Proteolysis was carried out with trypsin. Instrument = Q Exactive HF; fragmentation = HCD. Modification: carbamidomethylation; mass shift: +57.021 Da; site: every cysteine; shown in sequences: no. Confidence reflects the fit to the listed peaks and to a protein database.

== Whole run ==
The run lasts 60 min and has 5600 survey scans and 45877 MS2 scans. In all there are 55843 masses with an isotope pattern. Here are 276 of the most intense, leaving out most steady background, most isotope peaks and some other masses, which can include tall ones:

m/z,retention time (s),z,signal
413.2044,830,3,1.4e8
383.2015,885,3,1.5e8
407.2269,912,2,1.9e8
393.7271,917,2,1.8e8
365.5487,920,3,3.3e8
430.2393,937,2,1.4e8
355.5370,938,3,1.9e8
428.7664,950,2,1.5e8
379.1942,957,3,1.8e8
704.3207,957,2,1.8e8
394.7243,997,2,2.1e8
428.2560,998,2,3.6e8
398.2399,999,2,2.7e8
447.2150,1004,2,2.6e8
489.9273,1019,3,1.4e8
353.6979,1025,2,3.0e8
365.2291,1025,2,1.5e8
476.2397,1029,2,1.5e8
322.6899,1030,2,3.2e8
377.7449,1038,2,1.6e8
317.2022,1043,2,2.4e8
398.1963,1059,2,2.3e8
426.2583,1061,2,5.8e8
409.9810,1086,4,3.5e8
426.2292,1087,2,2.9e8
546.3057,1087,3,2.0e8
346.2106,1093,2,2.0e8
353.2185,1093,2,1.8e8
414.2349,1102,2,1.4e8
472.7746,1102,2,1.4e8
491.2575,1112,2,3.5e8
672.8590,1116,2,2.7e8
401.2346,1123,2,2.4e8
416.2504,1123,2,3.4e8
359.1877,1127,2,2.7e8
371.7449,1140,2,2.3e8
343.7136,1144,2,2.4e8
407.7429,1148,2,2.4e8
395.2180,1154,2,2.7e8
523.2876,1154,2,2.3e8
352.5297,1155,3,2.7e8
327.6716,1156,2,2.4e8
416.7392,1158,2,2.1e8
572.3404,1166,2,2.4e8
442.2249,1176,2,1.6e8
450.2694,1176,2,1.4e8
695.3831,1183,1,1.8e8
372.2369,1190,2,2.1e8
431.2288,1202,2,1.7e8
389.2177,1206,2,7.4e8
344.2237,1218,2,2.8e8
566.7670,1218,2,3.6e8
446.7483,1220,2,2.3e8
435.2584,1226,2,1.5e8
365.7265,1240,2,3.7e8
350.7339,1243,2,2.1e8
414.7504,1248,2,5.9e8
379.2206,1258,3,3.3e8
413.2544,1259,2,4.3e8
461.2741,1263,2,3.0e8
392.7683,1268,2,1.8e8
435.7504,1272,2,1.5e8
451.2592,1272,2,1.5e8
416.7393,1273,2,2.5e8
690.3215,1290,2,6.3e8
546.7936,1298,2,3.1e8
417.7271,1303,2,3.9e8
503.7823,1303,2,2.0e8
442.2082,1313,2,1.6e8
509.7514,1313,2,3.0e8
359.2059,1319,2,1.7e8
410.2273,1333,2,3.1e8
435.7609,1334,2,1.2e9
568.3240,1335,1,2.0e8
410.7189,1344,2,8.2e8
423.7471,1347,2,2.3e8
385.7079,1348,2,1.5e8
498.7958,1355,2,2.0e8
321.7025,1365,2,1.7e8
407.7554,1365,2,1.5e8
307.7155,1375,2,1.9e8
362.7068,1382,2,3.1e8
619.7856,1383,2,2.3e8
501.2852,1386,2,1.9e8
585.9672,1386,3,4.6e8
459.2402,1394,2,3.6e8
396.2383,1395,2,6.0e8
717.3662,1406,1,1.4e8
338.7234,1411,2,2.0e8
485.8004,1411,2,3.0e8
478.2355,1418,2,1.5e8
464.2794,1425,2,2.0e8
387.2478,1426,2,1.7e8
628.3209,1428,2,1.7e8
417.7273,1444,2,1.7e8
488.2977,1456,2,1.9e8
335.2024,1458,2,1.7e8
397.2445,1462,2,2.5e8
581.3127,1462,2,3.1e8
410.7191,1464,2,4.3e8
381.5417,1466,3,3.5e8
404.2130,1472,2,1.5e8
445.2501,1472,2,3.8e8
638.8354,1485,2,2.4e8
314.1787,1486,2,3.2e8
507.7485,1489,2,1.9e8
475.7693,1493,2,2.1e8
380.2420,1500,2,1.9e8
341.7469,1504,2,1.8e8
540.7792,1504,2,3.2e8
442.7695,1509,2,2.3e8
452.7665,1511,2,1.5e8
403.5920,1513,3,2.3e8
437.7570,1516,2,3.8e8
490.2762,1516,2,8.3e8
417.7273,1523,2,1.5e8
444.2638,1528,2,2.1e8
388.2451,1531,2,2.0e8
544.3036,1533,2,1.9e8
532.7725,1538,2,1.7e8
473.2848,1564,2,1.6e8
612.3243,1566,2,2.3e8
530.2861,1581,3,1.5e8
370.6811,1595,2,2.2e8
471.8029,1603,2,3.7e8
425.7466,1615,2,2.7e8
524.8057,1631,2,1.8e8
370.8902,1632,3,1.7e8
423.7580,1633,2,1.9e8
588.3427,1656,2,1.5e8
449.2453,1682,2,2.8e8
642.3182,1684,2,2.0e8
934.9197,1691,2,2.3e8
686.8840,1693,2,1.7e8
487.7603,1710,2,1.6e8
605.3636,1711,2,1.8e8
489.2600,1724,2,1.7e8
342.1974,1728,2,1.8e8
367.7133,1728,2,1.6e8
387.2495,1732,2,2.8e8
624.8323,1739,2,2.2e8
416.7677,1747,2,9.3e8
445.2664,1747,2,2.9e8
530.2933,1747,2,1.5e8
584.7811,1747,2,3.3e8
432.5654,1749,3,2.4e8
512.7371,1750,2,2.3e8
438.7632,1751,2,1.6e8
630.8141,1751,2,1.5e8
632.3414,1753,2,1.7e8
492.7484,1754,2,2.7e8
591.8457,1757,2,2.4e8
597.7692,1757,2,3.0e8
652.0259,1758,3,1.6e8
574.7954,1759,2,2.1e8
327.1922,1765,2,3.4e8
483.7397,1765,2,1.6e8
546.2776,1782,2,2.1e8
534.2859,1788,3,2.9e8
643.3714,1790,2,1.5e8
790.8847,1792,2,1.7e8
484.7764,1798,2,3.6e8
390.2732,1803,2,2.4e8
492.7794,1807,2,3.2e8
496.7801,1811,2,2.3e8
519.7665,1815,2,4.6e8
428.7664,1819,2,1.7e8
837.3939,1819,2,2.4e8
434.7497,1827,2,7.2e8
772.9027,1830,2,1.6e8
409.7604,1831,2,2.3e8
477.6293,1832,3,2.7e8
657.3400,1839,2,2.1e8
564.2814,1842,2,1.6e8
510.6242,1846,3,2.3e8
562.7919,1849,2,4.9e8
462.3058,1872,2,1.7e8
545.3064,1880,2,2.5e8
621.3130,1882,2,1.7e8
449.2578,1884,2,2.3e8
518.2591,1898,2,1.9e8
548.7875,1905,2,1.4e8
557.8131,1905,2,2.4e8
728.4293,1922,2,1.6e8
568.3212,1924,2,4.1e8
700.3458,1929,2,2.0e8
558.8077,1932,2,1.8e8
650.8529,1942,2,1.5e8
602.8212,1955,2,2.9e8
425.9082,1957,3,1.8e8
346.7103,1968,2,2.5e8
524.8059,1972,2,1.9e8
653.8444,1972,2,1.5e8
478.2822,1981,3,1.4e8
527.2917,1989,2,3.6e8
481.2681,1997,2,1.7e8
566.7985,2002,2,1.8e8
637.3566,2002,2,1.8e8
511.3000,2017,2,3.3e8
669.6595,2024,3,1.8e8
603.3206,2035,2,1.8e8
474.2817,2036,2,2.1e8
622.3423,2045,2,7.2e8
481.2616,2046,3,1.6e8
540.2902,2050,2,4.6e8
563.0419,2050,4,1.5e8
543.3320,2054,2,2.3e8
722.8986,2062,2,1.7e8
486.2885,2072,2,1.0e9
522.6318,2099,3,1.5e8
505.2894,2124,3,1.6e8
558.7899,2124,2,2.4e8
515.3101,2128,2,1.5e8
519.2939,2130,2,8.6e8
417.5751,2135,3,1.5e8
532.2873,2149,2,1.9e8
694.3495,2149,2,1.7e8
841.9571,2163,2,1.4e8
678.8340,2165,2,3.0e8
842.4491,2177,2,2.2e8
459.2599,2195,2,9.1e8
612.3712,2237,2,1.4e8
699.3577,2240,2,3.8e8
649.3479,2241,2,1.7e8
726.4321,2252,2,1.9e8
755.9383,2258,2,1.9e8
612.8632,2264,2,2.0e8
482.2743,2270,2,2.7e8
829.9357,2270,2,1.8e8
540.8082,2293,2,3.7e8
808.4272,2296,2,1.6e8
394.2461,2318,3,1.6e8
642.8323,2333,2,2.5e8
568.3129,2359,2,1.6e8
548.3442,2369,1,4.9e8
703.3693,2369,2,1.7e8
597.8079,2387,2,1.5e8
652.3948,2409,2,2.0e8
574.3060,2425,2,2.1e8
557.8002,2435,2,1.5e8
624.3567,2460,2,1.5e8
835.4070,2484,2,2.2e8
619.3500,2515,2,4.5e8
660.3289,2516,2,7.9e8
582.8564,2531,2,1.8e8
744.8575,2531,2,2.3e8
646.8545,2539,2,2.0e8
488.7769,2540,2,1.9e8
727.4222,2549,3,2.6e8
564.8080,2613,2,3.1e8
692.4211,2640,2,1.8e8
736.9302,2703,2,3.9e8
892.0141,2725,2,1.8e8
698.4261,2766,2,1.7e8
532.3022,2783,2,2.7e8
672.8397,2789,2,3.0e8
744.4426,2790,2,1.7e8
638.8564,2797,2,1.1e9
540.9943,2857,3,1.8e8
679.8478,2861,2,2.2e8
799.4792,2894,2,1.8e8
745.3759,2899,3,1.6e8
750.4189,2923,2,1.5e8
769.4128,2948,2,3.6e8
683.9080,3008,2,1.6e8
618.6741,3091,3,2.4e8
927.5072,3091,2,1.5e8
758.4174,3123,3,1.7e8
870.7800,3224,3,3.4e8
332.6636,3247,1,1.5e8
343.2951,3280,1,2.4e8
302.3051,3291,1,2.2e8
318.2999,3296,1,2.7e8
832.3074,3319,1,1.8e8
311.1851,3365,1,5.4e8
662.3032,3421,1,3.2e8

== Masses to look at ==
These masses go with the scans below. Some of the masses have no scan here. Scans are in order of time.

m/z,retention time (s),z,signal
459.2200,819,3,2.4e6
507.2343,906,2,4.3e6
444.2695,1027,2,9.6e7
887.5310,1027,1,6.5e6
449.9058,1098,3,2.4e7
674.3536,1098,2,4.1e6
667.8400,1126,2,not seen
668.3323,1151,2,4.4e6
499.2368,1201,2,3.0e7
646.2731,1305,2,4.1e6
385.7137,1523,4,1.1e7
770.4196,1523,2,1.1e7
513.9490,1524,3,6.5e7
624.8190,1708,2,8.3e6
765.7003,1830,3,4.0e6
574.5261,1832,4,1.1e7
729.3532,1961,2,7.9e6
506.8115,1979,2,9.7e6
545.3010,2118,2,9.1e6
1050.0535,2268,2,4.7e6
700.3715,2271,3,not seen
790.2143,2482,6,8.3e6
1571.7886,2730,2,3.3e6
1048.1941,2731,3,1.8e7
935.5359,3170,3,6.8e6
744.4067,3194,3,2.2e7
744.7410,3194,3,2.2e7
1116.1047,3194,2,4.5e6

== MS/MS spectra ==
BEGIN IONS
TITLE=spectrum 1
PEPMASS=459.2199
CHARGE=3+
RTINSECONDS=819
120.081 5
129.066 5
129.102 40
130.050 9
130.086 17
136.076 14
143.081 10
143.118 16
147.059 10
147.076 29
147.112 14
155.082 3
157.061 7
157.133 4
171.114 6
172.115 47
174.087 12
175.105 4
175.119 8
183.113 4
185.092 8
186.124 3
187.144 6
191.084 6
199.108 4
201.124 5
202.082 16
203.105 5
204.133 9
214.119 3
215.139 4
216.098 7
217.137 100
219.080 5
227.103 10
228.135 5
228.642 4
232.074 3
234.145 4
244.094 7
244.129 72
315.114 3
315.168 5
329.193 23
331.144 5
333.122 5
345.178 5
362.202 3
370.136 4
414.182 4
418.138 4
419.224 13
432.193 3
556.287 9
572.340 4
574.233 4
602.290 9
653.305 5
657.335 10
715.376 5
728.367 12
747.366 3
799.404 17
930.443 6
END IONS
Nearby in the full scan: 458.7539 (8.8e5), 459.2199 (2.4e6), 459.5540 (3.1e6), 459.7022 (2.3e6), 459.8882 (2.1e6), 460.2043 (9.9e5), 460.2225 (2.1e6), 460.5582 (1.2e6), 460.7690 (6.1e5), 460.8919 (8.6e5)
Labelled peaks:
y1 147.112
y2 204.133
y4 419.224
y5 556.287
y6 657.335
y7 728.367
y8 799.404
y9 930.443
y1-H2O 129.102
y1-NH3 130.086
y2-H2O 186.124
y3-NH3 315.168
a2 217.137
int(AAT) 244.129
int(NSM-H2O) 315.114
int(NSM) 333.122
Call: MINSMAATHSQGK [99%]

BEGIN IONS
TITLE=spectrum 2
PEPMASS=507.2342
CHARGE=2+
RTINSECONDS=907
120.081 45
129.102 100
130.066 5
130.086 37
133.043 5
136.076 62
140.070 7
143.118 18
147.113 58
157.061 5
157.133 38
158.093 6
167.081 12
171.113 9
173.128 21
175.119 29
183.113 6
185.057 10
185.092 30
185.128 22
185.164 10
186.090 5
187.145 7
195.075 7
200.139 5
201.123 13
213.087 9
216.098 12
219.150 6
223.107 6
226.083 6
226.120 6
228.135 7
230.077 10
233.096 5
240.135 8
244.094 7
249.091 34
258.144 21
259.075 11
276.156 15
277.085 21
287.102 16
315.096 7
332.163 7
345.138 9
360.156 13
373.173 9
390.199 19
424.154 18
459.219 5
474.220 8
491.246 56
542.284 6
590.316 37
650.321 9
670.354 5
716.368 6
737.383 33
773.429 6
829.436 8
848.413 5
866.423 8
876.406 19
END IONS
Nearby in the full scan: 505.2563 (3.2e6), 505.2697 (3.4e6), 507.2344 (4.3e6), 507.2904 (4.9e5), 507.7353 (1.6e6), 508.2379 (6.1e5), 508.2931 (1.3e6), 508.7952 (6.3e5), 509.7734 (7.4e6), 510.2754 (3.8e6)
Labelled peaks:
y1 147.113
y2 276.156
y3 390.199
y4 491.246
y5 590.316
y6 737.383
y7 866.423
b2 277.085
b3 424.154
y1-H2O 129.102
y1-NH3 130.086
y2-H2O 258.144
y3-NH3 373.173
y4-NH3 474.220
y7-H2O 848.413
b2-CH4SO 213.087
b2-H2O 259.075
b3-CH4SO 360.156
a2 249.091
int(VT-CO) 173.128
int(VT-H2O) 183.113
int(VT) 201.123
int(TN) 216.098
int(NE-H2O) 226.083
int(NE) 244.094
immonium F 120.081
Call: M(+15.99)EFVTNEK [99%]

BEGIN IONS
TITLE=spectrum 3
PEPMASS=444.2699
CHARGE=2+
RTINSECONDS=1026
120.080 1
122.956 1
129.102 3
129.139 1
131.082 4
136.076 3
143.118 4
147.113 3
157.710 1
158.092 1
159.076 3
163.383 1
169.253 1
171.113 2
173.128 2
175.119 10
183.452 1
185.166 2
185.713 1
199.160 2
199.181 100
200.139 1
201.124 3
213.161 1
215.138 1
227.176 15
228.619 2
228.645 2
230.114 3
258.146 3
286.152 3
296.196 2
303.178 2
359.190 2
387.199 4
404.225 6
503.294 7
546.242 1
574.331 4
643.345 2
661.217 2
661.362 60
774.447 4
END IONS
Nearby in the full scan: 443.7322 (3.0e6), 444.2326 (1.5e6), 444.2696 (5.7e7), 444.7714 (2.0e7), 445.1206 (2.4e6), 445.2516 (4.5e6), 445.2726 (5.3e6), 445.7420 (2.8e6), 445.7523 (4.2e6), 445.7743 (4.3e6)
Labelled peaks:
y1 175.119
y2 303.178
y3 404.225
y4 503.294
y5 574.331
y6 661.362
y7 774.447
b2 227.176
y1-NH3 158.092
y2-NH3 286.152
y3-NH3 387.199
b3-H2O 296.196
a2 199.181
int(SA-CO) 131.082
int(AV-CO) 143.118
int(SA) 159.076
int(AV) 171.113
int(IS-CO) 173.128
int(IS) 201.124
int(TQ) 230.114
int(SAV) 258.146
int(SAVT) 359.190
Call: LISAVTQR [99%]

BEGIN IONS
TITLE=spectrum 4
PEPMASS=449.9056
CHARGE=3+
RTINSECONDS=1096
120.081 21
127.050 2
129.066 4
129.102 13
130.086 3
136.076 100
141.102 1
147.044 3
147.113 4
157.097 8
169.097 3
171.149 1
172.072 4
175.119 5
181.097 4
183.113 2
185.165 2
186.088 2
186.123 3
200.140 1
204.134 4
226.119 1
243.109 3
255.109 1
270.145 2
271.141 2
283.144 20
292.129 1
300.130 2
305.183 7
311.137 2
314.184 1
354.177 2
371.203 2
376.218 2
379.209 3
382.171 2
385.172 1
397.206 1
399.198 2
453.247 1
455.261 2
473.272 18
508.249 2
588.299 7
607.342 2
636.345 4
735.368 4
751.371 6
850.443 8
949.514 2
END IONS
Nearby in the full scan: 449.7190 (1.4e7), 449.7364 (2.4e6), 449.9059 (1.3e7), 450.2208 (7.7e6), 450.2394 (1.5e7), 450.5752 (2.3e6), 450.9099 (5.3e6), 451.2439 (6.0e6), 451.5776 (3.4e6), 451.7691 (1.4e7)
Labelled peaks:
y1 175.119
y3 379.209
y4 508.249
y5 636.345
y6 751.371
y7 850.443
y8 949.514
b2 157.097
b5 399.198
b5-NH3 382.171
a2 129.102
a3 200.140
a5 371.203
int(GAG) 186.088
int(AGN) 243.109
int(GNV) 271.141
int(GAGN) 300.130
immonium F 120.081
Call: VGAGNVVDKEGFR [99%]
Another precursor seems to contribute: YFDPATGK, 2+, precursor 449.72. Ions: y1 147.113, y2 204.134, y3 305.183, b2 311.137, y4 376.218, y5 473.272, y6 588.299, y7 735.368

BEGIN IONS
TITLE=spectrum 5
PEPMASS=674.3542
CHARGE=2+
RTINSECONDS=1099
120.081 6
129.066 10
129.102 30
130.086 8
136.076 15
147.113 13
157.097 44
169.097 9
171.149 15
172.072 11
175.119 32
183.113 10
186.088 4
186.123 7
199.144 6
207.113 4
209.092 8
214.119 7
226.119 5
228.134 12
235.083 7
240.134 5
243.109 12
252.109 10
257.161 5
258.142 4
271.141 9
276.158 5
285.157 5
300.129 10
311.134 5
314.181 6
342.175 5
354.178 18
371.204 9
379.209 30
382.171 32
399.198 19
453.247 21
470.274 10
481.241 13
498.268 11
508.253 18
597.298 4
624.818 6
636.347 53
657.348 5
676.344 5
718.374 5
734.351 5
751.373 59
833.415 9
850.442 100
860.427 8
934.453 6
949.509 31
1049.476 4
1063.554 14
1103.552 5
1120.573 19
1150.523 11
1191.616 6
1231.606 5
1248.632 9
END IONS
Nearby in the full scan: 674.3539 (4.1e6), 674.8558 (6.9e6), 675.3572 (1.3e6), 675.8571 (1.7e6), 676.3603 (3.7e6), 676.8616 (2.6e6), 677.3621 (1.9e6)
Same neutral mass as scan 4, in a different charge state and at about the same time. Shared peaks include scan 4's b5, y1, y3, y4, y5, y6, y7 and y8.
Labelled peaks:
y1 175.119
y3 379.209
y4 508.253
y5 636.347
y6 751.373
y7 850.442
y8 949.509
y9 1063.554
y10 1120.573
y11 1191.616
y12 1248.632
y12²⁺ 624.818
b2 157.097
b3 228.134
b4 285.157
b5 399.198
b6 498.268
y6-NH3 734.351
y7-NH3 833.415
y10-NH3 1103.552
y12-NH3 1231.606
b5-NH3 382.171
b6-NH3 481.241
a2 129.102
a4 257.161
a5 371.204
a6 470.274
int(GA) 129.066
int(VV-CO) 171.149
int(GN) 172.072
int(GAG) 186.088
int(NV-CO) 186.123
int(VV) 199.144
int(NV) 214.119
int(AGN) 243.109
int(GNV) 271.141
int(GAGN) 300.129
int(AGNV) 342.175
immonium F 120.081
Call: VGAGNVVDKEGFR [99%]

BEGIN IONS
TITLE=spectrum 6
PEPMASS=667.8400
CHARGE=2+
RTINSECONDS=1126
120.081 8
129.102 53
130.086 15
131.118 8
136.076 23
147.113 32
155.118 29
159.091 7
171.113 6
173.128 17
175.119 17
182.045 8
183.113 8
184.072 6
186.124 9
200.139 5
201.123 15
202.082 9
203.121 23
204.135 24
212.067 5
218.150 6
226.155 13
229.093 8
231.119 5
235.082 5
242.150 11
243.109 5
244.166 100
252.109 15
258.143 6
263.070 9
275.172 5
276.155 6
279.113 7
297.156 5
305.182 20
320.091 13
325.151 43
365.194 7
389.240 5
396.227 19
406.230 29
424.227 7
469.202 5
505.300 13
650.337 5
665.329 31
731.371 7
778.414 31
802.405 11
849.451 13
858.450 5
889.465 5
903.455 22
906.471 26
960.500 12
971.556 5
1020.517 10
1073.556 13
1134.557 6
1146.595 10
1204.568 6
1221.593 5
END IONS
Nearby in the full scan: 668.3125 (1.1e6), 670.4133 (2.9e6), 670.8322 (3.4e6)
Labelled peaks:
y1 147.113
y2 204.135
y3 305.182
y4 406.230
y5 505.300
y6 665.329
y7 778.414
y8 849.451
y9 906.471
y10 1020.517
y11 1134.557
y12 1221.593
b2 201.123
y1-H2O 129.102
y1-NH3 130.086
y2-H2O 186.124
y12-NH3 1204.568
b2-H2O 183.113
b3-H2O 297.156
b5-NH3 469.202
a2 173.128
int(GAL) 242.150
int(NGA) 243.109
Call: LSNNGALCVTTGK [70%] / LSNNGAICVTTGK [30%]

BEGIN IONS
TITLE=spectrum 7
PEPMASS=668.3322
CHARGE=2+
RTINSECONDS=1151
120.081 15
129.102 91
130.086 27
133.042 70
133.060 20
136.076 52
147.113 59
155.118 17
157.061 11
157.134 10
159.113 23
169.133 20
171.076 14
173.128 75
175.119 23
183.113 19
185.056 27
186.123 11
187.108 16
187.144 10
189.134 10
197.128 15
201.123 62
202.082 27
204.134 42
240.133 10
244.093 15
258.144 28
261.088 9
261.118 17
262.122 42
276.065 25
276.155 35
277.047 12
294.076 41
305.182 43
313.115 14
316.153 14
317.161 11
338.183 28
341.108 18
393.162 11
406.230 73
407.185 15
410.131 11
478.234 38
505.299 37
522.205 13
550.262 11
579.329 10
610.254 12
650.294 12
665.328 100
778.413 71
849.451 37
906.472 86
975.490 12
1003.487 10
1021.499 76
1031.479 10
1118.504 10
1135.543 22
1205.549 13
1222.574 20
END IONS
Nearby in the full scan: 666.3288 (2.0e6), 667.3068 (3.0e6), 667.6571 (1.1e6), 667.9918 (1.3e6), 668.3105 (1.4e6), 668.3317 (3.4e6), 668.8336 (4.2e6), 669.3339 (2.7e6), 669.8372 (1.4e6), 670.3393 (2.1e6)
Labelled peaks:
y1 147.113
y2 204.134
y3 305.182
y4 406.230
y5 505.299
y6 665.328
y7 778.413
y8 849.451
y9 906.472
y10 1021.499
y11 1135.543
y12 1222.574
b2 201.123
b10 1031.479
y1-H2O 129.102
y1-NH3 130.086
y2-H2O 186.123
y2-NH3 187.108
y10-H2O 1003.487
y12-NH3 1205.549
b2-H2O 183.113
a2 173.128
int(SN) 202.082
int(N(+0.98)GA) 244.093
immonium C(cam) 133.042
Call: LSNN(+0.98)GALCVTTGK [75%] / LSNN(+0.98)GAICVTTGK [20%]

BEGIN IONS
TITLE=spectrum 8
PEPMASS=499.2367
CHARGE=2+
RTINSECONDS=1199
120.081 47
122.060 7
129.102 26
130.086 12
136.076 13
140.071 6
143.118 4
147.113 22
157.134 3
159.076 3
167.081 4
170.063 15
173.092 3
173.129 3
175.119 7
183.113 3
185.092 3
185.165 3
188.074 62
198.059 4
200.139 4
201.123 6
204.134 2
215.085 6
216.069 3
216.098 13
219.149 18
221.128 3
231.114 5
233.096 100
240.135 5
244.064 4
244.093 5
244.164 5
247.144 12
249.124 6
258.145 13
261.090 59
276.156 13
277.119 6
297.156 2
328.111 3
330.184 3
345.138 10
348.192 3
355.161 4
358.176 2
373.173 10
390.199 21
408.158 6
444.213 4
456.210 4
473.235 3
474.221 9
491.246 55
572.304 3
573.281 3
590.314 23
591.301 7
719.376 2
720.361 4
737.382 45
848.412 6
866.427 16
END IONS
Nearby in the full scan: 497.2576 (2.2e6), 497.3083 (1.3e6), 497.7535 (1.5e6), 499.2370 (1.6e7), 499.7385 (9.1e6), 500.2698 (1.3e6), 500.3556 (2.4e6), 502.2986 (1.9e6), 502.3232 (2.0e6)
Against scan 2, this peptide measures about 16.00 Da lighter. Shared peaks include that scan's y1, y2, y3, y4, y5, y6 and y7. Shifted by that mass: scan 2's b2 to 261.090, b3 to 408.158.
Labelled peaks:
y1 147.113
y2 276.156
y3 390.199
y4 491.246
y5 590.314
y6 737.382
y7 866.427
b2 261.090
b3 408.158
y1-H2O 129.102
y1-NH3 130.086
y2-H2O 258.145
y3-NH3 373.173
y4-H2O 473.235
y4-NH3 474.221
y5-H2O 572.304
y6-H2O 719.376
y6-NH3 720.361
y7-H2O 848.412
a2 233.096
int(VT-CO) 173.129
int(VT-H2O) 183.113
int(VT) 201.123
int(TN) 216.098
int(FV-CO) 219.149
int(NE) 244.093
int(FV) 247.144
int(EF-CO) 249.124
int(EF) 277.119
int(FVT-H2O) 330.184
int(TNE) 345.138
int(FVT) 348.192
immonium F 120.081
Call: MEFVTNEK [99%]

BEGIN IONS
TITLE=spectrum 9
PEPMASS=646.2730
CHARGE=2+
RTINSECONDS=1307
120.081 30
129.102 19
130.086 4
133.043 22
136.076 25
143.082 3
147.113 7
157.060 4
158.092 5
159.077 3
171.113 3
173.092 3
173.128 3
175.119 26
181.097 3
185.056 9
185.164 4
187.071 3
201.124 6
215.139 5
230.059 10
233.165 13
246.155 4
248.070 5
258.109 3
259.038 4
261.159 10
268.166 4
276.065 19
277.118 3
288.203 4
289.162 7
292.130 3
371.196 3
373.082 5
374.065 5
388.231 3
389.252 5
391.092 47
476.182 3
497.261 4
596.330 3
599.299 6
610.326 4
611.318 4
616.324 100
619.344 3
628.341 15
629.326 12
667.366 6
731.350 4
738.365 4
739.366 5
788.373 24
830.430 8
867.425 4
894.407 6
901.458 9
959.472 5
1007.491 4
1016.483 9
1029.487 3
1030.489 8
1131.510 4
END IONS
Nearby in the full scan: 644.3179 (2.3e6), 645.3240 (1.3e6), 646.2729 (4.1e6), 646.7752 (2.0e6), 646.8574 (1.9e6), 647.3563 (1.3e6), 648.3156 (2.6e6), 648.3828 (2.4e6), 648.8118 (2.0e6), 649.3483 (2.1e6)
Labelled peaks:
y1 175.119
y2 289.162
y3 388.231
y5 616.324
y6 731.350
y7 788.373
y8 901.458
y9 1016.483
y10 1131.510
b2 276.065
b3 391.092
y1-NH3 158.092
y5-NH3 599.299
b3-H2O 373.082
a1 133.043
a2 248.070
int(LG) 171.113
Call: CDDLGDPMVNR [99%]

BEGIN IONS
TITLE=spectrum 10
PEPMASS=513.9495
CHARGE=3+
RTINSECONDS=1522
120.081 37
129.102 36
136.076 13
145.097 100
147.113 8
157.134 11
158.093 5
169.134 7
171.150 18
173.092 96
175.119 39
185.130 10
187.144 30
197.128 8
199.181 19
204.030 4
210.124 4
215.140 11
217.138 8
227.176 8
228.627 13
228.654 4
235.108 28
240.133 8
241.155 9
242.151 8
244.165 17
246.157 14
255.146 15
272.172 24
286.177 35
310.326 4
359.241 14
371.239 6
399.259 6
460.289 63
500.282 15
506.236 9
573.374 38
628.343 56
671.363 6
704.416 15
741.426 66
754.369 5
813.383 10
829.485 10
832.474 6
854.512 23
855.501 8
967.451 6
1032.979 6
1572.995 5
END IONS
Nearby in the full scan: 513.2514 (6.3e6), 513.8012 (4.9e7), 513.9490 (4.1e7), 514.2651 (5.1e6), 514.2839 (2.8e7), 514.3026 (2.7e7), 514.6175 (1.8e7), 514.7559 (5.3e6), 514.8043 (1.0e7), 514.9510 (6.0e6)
Labelled peaks:
y1 175.119
y2 246.157
y3 359.241
y4 460.289
y5 573.374
y6 704.416
y7 832.474
y1-NH3 158.093
b2-H2O 240.133
b4-H2O 506.236
int(TIA) 286.177
int(LTIA) 399.259
Call: EKEHLAQMLTIAR [99%]

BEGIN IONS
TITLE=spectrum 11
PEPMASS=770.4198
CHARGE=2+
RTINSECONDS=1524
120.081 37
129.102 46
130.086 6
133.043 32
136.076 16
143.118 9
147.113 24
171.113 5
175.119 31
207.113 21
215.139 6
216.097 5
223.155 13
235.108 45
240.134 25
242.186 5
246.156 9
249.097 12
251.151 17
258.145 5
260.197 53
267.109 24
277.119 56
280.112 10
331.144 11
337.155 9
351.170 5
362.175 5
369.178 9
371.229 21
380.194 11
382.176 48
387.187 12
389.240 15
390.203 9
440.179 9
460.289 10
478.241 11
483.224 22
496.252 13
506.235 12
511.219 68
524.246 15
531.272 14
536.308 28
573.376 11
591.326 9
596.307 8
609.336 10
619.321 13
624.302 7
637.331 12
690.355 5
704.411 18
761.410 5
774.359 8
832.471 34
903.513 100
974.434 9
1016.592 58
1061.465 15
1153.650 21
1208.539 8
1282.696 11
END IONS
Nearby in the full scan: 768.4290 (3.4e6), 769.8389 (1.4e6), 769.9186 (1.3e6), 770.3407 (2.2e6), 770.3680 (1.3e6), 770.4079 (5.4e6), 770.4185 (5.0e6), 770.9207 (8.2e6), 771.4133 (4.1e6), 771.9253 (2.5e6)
The same neutral mass as scan 10, at another charge and at about the same time. Recurring here: that scan's y1, y2, y4, y5, y6 and y7.
Labelled peaks:
y1 175.119
y2 246.156
y4 460.289
y5 573.376
y6 704.411
y7 832.471
y8 903.513
y9 1016.592
y10 1153.650
y11 1282.696
b2 258.145
b3 387.187
b4 524.246
b5 637.331
b2-H2O 240.134
b3-H2O 369.178
b4-H2O 506.235
b5-H2O 619.321
b6-H2O 690.355
a4 496.252
a5 609.336
prec-H2O²⁺ 761.410
int(AQM) 331.144
int(EHL) 380.194
Call: EKEHLAQMLTIAR [99%]

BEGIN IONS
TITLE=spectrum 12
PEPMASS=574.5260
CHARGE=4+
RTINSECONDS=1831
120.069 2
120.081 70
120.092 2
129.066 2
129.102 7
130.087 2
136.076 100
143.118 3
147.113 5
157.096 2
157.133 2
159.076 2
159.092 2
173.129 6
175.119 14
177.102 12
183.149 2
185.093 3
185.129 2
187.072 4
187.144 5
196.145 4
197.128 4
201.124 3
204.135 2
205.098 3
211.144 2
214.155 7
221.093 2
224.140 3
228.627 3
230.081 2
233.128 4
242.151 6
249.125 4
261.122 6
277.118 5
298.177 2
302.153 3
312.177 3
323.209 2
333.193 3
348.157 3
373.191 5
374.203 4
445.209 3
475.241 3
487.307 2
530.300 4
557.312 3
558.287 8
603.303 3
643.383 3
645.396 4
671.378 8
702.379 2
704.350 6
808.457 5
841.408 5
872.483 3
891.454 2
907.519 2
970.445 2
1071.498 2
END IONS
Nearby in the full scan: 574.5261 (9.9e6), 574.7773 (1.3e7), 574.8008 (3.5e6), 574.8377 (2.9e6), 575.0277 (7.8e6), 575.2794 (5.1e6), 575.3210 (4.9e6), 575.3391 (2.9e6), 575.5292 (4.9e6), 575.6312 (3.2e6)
Labelled peaks:
y1 175.119
y2 312.177
y3 475.241
y4 603.303
y4²⁺ 302.153
y5 704.350
y6 841.408
y7 970.445
y8 1071.498
b2 211.144
b3 298.177
b5 558.287
b6 671.378
b8 891.454
a2 183.149
a5 530.300
a6 643.383
int(PS-CO) 157.096
int(GE-CO) 159.076
int(GF-CO) 177.102
int(PS) 185.093
int(GE) 187.072
int(GF) 205.098
int(YG) 221.093
int(PY-CO) 233.128
int(PY) 261.122
int(SPY) 348.157
int(PSPY) 445.209
immonium F 120.081
immonium Y 136.076
Call: LPSPYLYGFGETEHTQYHR [99%]

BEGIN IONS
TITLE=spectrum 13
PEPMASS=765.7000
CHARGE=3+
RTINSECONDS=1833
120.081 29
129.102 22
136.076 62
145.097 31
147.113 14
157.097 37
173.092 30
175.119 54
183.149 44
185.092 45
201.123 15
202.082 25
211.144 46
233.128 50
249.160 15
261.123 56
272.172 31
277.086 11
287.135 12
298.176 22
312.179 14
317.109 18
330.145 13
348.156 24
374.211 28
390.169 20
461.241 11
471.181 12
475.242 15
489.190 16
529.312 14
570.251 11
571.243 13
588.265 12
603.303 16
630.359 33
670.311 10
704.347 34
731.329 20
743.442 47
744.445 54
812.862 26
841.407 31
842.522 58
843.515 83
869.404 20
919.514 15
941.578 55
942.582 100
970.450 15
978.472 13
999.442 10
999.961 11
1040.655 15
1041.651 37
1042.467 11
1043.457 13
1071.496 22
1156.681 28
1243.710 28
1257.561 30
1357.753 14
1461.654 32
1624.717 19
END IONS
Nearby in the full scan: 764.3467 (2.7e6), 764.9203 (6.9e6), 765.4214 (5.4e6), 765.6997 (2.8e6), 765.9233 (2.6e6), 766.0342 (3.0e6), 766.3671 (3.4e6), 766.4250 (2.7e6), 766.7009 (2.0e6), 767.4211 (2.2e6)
The same neutral mass as scan 12, at another charge and at about the same time. Shared peaks include that scan's y1, y2, y3, y4, y5, y6, y7 and y8.
Labelled peaks:
y1 175.119
y2 312.179
y3 475.242
y4 603.303
y5 704.347
y6 841.407
y7 970.450
y8 1071.496
y10 1257.561
y12 1461.654
y12²⁺ 731.329
y13 1624.717
y13²⁺ 812.862
y14²⁺ 869.404
b2 211.144
b3 298.176
a2 183.149
int(SPY-H2O) 330.145
int(SPY) 348.156
int(SPYL) 461.241
immonium F 120.081
immonium Y 136.076
Call: LPSPYLYGFGETEHTQYHR [99%]
Another precursor seems to contribute: TANSDVVVITSGIPR, 2+, precursor 764.92. Ions: b2 173.092, y2 272.172, b3 287.135, y5 529.312, b6 588.265, y6 630.359, y7 743.442, y9 941.578

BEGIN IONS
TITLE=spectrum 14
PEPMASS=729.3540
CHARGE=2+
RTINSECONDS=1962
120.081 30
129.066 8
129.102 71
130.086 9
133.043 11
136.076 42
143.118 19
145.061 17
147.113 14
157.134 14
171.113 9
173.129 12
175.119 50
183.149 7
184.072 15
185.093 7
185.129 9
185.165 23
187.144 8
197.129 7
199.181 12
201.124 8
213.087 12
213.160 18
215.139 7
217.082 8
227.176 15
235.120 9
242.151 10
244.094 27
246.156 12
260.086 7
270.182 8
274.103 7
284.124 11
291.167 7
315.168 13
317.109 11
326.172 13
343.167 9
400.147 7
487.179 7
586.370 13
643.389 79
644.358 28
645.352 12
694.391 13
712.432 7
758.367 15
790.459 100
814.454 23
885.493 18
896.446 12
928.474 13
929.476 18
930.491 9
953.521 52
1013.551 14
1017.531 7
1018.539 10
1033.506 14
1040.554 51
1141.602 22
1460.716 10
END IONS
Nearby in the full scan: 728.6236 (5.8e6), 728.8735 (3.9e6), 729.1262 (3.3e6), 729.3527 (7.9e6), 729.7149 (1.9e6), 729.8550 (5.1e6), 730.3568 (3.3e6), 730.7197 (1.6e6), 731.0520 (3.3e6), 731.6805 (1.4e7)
Labelled peaks:
y1 175.119
y2 246.156
y6 586.370
y7 643.389
y8 790.459
y9 953.521
y10 1040.554
y11 1141.602
b2 145.061
b4 317.109
b3-H2O 184.072
b5-H2O 400.147
b6-H2O 487.179
int(GL-CO) 143.118
int(LA-CO) 157.134
int(GL) 171.113
int(LA) 185.129
int(LL-CO) 199.181
int(DT) 217.082
int(LL) 227.176
int(SGD) 260.086
int(GDT) 274.103
immonium F 120.081
immonium Y 136.076
Call: GSGDTSYFGGGLLAR [99%]

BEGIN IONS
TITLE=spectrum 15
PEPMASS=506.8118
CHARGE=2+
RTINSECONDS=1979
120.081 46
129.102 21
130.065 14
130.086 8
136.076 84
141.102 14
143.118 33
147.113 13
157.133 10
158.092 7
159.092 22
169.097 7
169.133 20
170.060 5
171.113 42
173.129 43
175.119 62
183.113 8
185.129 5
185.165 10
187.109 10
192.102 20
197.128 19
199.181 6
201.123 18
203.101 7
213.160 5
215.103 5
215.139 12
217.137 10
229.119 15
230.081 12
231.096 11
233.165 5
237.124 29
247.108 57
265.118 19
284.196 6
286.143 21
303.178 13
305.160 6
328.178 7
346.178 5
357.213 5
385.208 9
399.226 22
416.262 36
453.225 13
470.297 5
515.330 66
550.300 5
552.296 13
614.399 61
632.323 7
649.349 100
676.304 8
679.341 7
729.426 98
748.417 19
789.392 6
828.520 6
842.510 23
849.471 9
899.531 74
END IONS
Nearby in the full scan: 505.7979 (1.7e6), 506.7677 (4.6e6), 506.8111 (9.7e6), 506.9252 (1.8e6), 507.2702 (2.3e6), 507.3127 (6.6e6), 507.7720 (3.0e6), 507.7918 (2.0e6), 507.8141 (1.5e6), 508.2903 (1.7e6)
Labelled peaks:
y1 175.119
y2 303.178
y3 416.262
y4 515.330
y5 614.399
y6 729.426
y7 842.510
y8 899.531
b2 171.113
b3 284.196
b4 399.226
y1-NH3 158.092
a2 143.118
int(GIDV) 385.208
Call: LGIDVVLQR [99%]

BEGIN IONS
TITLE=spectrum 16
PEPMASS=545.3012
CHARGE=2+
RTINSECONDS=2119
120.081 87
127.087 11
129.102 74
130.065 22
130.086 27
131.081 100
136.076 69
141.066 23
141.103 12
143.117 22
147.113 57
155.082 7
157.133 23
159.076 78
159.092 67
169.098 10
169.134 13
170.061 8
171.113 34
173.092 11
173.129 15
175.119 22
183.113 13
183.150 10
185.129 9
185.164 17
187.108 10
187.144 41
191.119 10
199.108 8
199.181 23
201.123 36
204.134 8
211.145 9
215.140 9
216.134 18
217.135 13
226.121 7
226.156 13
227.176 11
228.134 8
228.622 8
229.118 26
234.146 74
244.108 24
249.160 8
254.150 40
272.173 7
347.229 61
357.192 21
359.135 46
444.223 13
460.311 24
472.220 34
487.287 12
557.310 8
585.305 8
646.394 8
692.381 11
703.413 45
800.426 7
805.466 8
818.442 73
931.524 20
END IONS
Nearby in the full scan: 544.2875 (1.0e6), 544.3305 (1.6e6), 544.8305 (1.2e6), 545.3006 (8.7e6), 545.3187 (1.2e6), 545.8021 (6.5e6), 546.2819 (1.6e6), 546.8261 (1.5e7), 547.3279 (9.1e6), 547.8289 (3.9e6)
Labelled peaks:
y1 147.113
y2 234.146
y3 347.229
y4 460.311
y5 646.394
y6 703.413
y7 818.442
y8 931.524
b2 159.076
y1-H2O 129.102
y1-NH3 130.086
y2-H2O 216.134
y7-H2O 800.426
b2-H2O 141.066
b3-H2O 254.150
a2 131.081
int(LS-CO) 173.129
int(LS-H2O) 183.113
int(TL-CO) 187.144
int(IL-CO) 199.181
int(LS) 201.123
int(TL) 215.140
int(IL) 227.176
int(LD) 229.118
int(GW) 244.108
int(GWI) 357.192
int(DGW) 359.135
int(LDGW) 472.220
immonium W 159.092
Call: GTLDGWILSK [99%]

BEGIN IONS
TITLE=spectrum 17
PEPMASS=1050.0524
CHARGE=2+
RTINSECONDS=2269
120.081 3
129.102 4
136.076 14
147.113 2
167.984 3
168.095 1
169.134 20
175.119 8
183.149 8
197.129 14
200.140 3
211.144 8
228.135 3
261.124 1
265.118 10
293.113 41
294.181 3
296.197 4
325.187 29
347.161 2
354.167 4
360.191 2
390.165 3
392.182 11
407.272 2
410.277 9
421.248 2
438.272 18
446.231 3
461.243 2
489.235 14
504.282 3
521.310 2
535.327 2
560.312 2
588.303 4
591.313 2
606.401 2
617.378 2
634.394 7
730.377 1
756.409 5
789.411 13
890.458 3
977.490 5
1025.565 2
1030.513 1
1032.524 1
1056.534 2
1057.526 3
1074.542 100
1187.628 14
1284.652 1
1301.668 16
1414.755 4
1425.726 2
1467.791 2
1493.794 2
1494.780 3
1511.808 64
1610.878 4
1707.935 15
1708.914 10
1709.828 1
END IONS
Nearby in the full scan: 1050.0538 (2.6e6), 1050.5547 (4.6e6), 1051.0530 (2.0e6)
Labelled peaks:
y1 175.119
y4 504.282
y5 591.313
y7 789.411
y8 890.458
y9 977.490
y10 1074.542
y11 1187.628
y12 1301.668
y13 1414.755
y14 1511.808
y14²⁺ 756.409
y15 1610.878
y16 1707.935
b2 293.113
b3 392.182
b4 489.235
b5 588.303
b9 1025.565
y10-H2O 1056.534
y10-NH3 1057.526
y12-NH3 1284.652
y14-H2O 1493.794
y14-NH3 1494.780
a2 265.118
a4 461.243
a5 560.312
int(VP-CO) 169.134
int(PL-CO) 183.149
int(VP) 197.129
int(LN-CO) 200.140
int(PL) 211.144
int(LN) 228.135
int(PVP) 294.181
int(VPV) 296.197
int(PLN) 325.187
int(PLNL) 438.272
int(PVPLN) 521.310
int(PLNLP) 535.327
int(PVPLNL) 634.394
immonium Y 136.076
Call: YEVPVPLNLPSTPTSSIER [99%]

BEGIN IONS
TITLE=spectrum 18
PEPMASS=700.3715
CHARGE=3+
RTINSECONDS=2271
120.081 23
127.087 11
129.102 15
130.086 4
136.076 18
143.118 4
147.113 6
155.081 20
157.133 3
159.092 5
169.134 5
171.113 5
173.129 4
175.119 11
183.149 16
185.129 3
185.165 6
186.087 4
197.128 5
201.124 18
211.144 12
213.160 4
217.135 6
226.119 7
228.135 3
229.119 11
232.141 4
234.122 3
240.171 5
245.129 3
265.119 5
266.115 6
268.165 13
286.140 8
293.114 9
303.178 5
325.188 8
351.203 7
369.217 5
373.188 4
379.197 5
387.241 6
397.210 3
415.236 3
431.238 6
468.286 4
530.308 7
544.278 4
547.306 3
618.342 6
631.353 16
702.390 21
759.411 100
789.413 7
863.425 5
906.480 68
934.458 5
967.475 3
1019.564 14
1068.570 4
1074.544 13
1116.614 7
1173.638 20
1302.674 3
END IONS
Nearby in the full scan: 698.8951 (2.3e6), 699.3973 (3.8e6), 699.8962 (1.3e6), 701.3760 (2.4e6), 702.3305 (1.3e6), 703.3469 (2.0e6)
Same neutral mass as scan 17, at another charge and at about the same time. Recurring here: that scan's b2, y1, y7 and y10.
Labelled peaks:
y1 175.119
y7 789.413
y10 1074.544
b2 293.114
a2 265.119
immonium Y 136.076
Call: YEVPVPLNLPSTPTSSIER [60%]

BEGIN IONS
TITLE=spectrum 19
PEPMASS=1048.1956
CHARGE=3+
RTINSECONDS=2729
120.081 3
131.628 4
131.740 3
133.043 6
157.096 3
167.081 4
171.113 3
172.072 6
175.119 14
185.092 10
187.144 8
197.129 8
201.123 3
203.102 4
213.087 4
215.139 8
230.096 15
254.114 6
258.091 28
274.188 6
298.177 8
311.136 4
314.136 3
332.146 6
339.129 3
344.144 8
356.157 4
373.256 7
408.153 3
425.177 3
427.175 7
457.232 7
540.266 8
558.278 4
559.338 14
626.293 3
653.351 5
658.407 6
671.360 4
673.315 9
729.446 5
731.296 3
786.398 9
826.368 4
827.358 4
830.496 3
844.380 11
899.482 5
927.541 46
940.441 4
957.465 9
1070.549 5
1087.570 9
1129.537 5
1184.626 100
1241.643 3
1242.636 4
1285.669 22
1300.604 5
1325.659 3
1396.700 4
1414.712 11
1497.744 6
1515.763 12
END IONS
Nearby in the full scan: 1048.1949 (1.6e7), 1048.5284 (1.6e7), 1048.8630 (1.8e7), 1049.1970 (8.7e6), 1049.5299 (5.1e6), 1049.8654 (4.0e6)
Labelled peaks:
y1 175.119
y2 274.188
y3 373.256
y4 559.338
y5 658.407
y6 729.446
y7 830.496
y8 927.541
y9 1087.570
y10 1184.626
y11 1285.669
y12 1414.712
y13 1515.763
b2 172.072
b4 356.157
b9 731.296
b10 844.380
b11 957.465
b12 1070.549
b14 1300.604
y12-H2O 1396.700
y13-H2O 1497.744
b4-NH3 339.129
b5-H2O 425.177
b10-H2O 826.368
b10-NH3 827.358
b11-NH3 940.441
int(PS-CO) 157.096
int(PS-H2O) 167.081
int(GI) 171.113
int(PS) 185.092
int(IT-CO) 187.144
int(IT-H2O) 197.129
int(IT) 215.139
int(PC-CO) 230.096
int(PC) 258.091
int(TET-H2O) 314.136
int(TET) 332.146
int(IDD) 344.144
int(IIDD) 457.232
int(PCPTAV) 626.293
immonium C(cam) 133.043
Call: GNPSSSSGGIIIDDITLTETPCPTAVWVVR [99%]

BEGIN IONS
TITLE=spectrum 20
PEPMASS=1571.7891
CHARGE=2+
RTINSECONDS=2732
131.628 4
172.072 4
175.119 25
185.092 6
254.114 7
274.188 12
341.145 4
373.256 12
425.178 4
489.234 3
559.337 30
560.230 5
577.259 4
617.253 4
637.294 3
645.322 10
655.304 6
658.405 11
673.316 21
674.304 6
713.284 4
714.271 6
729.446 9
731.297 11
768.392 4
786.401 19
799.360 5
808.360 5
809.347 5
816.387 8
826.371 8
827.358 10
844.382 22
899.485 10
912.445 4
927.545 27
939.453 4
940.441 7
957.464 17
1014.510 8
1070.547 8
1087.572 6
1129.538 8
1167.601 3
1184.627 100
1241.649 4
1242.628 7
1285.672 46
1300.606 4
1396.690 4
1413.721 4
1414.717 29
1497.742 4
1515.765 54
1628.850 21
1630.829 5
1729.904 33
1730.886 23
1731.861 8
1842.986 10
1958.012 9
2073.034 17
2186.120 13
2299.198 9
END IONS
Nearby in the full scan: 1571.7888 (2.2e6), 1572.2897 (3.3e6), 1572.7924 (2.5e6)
The same neutral mass as scan 19, at another charge and at about the same time. Recurring here: that scan's y5, y6, y8, y9, y10, y11, y12 and y13.
Labelled peaks:
y1 175.119
y2 274.188
y3 373.256
y4 559.337
y5 658.405
y6 729.446
y8 927.545
y9 1087.572
y10 1184.627
y11 1285.672
y12 1414.717
y13 1515.765
y14 1628.850
y15 1729.904
y16 1842.986
y17 1958.012
y18 2073.034
y19 2186.120
y20 2299.198
b2 172.072
b7 617.253
b9 731.297
b10 844.382
b11 957.464
b12 1070.547
b14 1300.606
y10-NH3 1167.601
y13-H2O 1497.742
b5-H2O 425.178
b9-H2O 713.284
b9-NH3 714.271
b10-H2O 826.371
b10-NH3 827.358
b11-H2O 939.453
b11-NH3 940.441
a10 816.387
int(PS) 185.092
Call: GNPSSSSGGIIIDDITLTETPCPTAVWVVR [99%]

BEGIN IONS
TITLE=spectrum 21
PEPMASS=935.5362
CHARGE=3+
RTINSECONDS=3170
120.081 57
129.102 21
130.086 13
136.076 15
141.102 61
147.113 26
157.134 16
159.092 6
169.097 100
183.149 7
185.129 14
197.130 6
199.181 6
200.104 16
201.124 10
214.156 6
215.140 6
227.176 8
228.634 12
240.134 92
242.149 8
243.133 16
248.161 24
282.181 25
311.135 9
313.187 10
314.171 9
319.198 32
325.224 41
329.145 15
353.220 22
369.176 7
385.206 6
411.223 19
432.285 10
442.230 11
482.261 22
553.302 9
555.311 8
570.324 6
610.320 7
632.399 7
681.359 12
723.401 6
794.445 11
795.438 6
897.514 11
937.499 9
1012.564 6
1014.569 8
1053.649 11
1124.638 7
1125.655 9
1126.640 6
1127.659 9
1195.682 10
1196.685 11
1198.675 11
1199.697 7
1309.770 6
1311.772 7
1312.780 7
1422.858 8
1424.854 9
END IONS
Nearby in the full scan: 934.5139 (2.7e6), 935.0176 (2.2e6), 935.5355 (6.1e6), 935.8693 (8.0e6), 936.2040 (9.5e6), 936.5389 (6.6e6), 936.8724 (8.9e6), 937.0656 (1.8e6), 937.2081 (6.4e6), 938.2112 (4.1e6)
Labelled peaks:
y1 147.113
y2 248.161
y3 319.198
y4 432.285
y6 632.399
y8 897.514
y10 1124.638
y11 1195.682
b2 169.097
b3 240.134
b4 353.220
b5 482.261
b6 553.302
b7 681.359
b8 794.445
y1-H2O 129.102
y1-NH3 130.086
b19-NH3²⁺ 1014.569
a2 141.102
a4 325.224
int(AI-CO) 157.134
int(AI) 185.129
int(IL-CO) 199.181
int(AQ) 200.104
int(SL) 201.124
int(QI-CO) 214.156
int(IE-CO) 215.140
int(IL) 227.176
int(QI) 242.149
int(IE) 243.133
int(PAI) 282.181
int(EAQ-H2O) 311.135
int(AQI) 313.187
int(AIE) 314.171
int(EAQ) 329.145
int(AIEA) 385.206
int(PAIE) 411.223
int(IEAQ) 442.230
int(PAIEAQ) 610.320
immonium F 120.081
y11+i 1196.685
Call: APAIEAQILETFVLLALNHQSLIATK [99%]

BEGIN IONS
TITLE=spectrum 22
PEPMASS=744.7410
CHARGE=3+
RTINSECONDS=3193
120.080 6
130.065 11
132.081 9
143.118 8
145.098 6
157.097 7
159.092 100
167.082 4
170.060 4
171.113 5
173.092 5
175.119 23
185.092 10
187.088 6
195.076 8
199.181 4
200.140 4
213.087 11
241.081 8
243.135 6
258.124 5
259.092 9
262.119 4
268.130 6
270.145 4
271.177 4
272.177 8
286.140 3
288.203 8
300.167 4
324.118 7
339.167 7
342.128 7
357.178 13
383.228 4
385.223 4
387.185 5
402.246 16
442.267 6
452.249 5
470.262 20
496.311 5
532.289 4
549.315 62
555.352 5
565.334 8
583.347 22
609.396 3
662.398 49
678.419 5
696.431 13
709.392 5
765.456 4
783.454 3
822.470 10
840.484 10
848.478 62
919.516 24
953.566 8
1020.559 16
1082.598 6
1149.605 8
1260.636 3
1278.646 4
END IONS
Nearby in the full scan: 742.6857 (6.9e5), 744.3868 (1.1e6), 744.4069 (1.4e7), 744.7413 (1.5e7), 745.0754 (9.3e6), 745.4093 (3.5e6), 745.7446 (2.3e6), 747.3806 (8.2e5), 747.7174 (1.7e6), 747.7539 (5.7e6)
Labelled peaks:
y1 175.119
y2 288.203
y3 402.246
y4 549.315
y5 662.398
y6 848.478
y7 919.516
y8 1020.559
y9 1149.605
y10 1278.646
b2 185.092
b3 286.140
b4 357.178
b5 470.262
b6 583.347
b7 696.431
b8 783.454
b9 840.484
b10 953.566
y2-NH3 271.177
y3-NH3 385.223
y4-NH3 532.289
y10-H2O 1260.636
b2-H2O 167.082
b3-H2O 268.130
b4-H2O 339.167
b5-H2O 452.249
b6-H2O 565.334
b7-H2O 678.419
b8-H2O 765.456
b9-H2O 822.470
a2 157.097
a5 442.267
a6 555.352
int(GL-CO) 143.118
int(TA-CO) 145.098
int(GL) 171.113
int(TA) 173.092
int(EE-H2O) 241.081
int(LE) 243.135
int(AW) 258.124
int(EE) 259.092
int(FN) 262.119
int(PTA) 270.145
int(PTAL) 383.228
int(SGLE) 387.185
int(PTALL) 496.311
int(PTALLL) 609.396
immonium F 120.080
immonium W 159.092
Call: SPTALLLSGLEETAWLFNLR isolated at M+1 [99%]

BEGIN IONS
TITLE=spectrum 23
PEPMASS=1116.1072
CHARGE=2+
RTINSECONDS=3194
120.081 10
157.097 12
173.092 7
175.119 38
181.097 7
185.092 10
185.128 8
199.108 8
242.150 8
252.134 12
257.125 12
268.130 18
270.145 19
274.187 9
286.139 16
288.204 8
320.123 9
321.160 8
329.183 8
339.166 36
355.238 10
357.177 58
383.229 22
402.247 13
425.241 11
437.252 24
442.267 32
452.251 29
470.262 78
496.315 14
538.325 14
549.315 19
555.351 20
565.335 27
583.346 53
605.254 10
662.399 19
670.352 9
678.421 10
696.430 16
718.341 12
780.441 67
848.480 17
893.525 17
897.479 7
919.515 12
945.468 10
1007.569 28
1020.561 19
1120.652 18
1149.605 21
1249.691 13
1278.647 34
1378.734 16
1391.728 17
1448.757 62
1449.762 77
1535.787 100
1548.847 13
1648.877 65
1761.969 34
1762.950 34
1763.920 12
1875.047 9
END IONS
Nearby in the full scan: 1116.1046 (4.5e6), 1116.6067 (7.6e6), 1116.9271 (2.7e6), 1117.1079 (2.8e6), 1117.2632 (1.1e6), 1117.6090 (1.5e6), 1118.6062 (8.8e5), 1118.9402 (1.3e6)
Labelled peaks:
y1 175.119
y2 288.204
y3 402.247
y4 549.315
y5 662.399
y6 848.480
y7 919.515
y8 1020.561
y9 1149.605
y10 1278.647
y11 1391.728
y12 1448.757
y13 1535.787
y14 1648.877
y15 1761.969
y16 1875.047
b2 185.092
b3 286.139
b4 357.177
b5 470.262
b6 583.346
b7 696.430
b3-H2O 268.130
b4-H2O 339.166
b5-H2O 452.251
b6-H2O 565.335
b7-H2O 678.421
a2 157.097
a4 329.183
a5 442.267
a6 555.351
int(TA) 173.092
int(PT-H2O) 181.097
int(AL) 185.128
int(PT) 199.108
int(PTA-H2O) 252.134
int(PTA) 270.145
int(PTAL) 383.229
int(PTALL) 496.315
immonium F 120.081
y12+i 1449.762
Call: SPTALLLSGLEETAWLFNLR [99%]

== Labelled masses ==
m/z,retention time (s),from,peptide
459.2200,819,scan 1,MINSMAATHSQGK
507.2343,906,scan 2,M(+15.99)EFVTNEK
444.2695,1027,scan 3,LISAVTQR
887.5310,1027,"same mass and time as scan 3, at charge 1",LISAVTQR
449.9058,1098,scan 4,VGAGNVVDKEGFR
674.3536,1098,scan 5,VGAGNVVDKEGFR
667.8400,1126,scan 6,LSNNGALCVTTGK (I or L uncertain)
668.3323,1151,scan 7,LSNN(+0.98)GALCVTTGK (I or L uncertain)
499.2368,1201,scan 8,MEFVTNEK
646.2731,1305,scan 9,CDDLGDPMVNR
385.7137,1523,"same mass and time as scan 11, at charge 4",EKEHLAQMLTIAR
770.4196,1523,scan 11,EKEHLAQMLTIAR
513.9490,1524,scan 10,EKEHLAQMLTIAR
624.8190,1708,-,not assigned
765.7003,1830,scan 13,LPSPYLYGFGETEHTQYHR
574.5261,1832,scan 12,LPSPYLYGFGETEHTQYHR
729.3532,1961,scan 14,GSGDTSYFGGGLLAR
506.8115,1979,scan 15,LGIDVVLQR
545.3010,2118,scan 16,GTLDGWILSK
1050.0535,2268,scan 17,YEVPVPLNLPSTPTSSIER
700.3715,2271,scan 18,YEVPVPLNLPSTPTSSIER (uncertain)
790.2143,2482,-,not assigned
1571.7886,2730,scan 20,GNPSSSSGGIIIDDITLTETPCPTAVWVVR
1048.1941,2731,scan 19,GNPSSSSGGIIIDDITLTETPCPTAVWVVR
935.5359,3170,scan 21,APAIEAQILETFVLLALNHQSLIATK
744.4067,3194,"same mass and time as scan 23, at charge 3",SPTALLLSGLEETAWLFNLR
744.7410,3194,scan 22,SPTALLLSGLEETAWLFNLR isolated at M+1
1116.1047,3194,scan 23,SPTALLLSGLEETAWLFNLR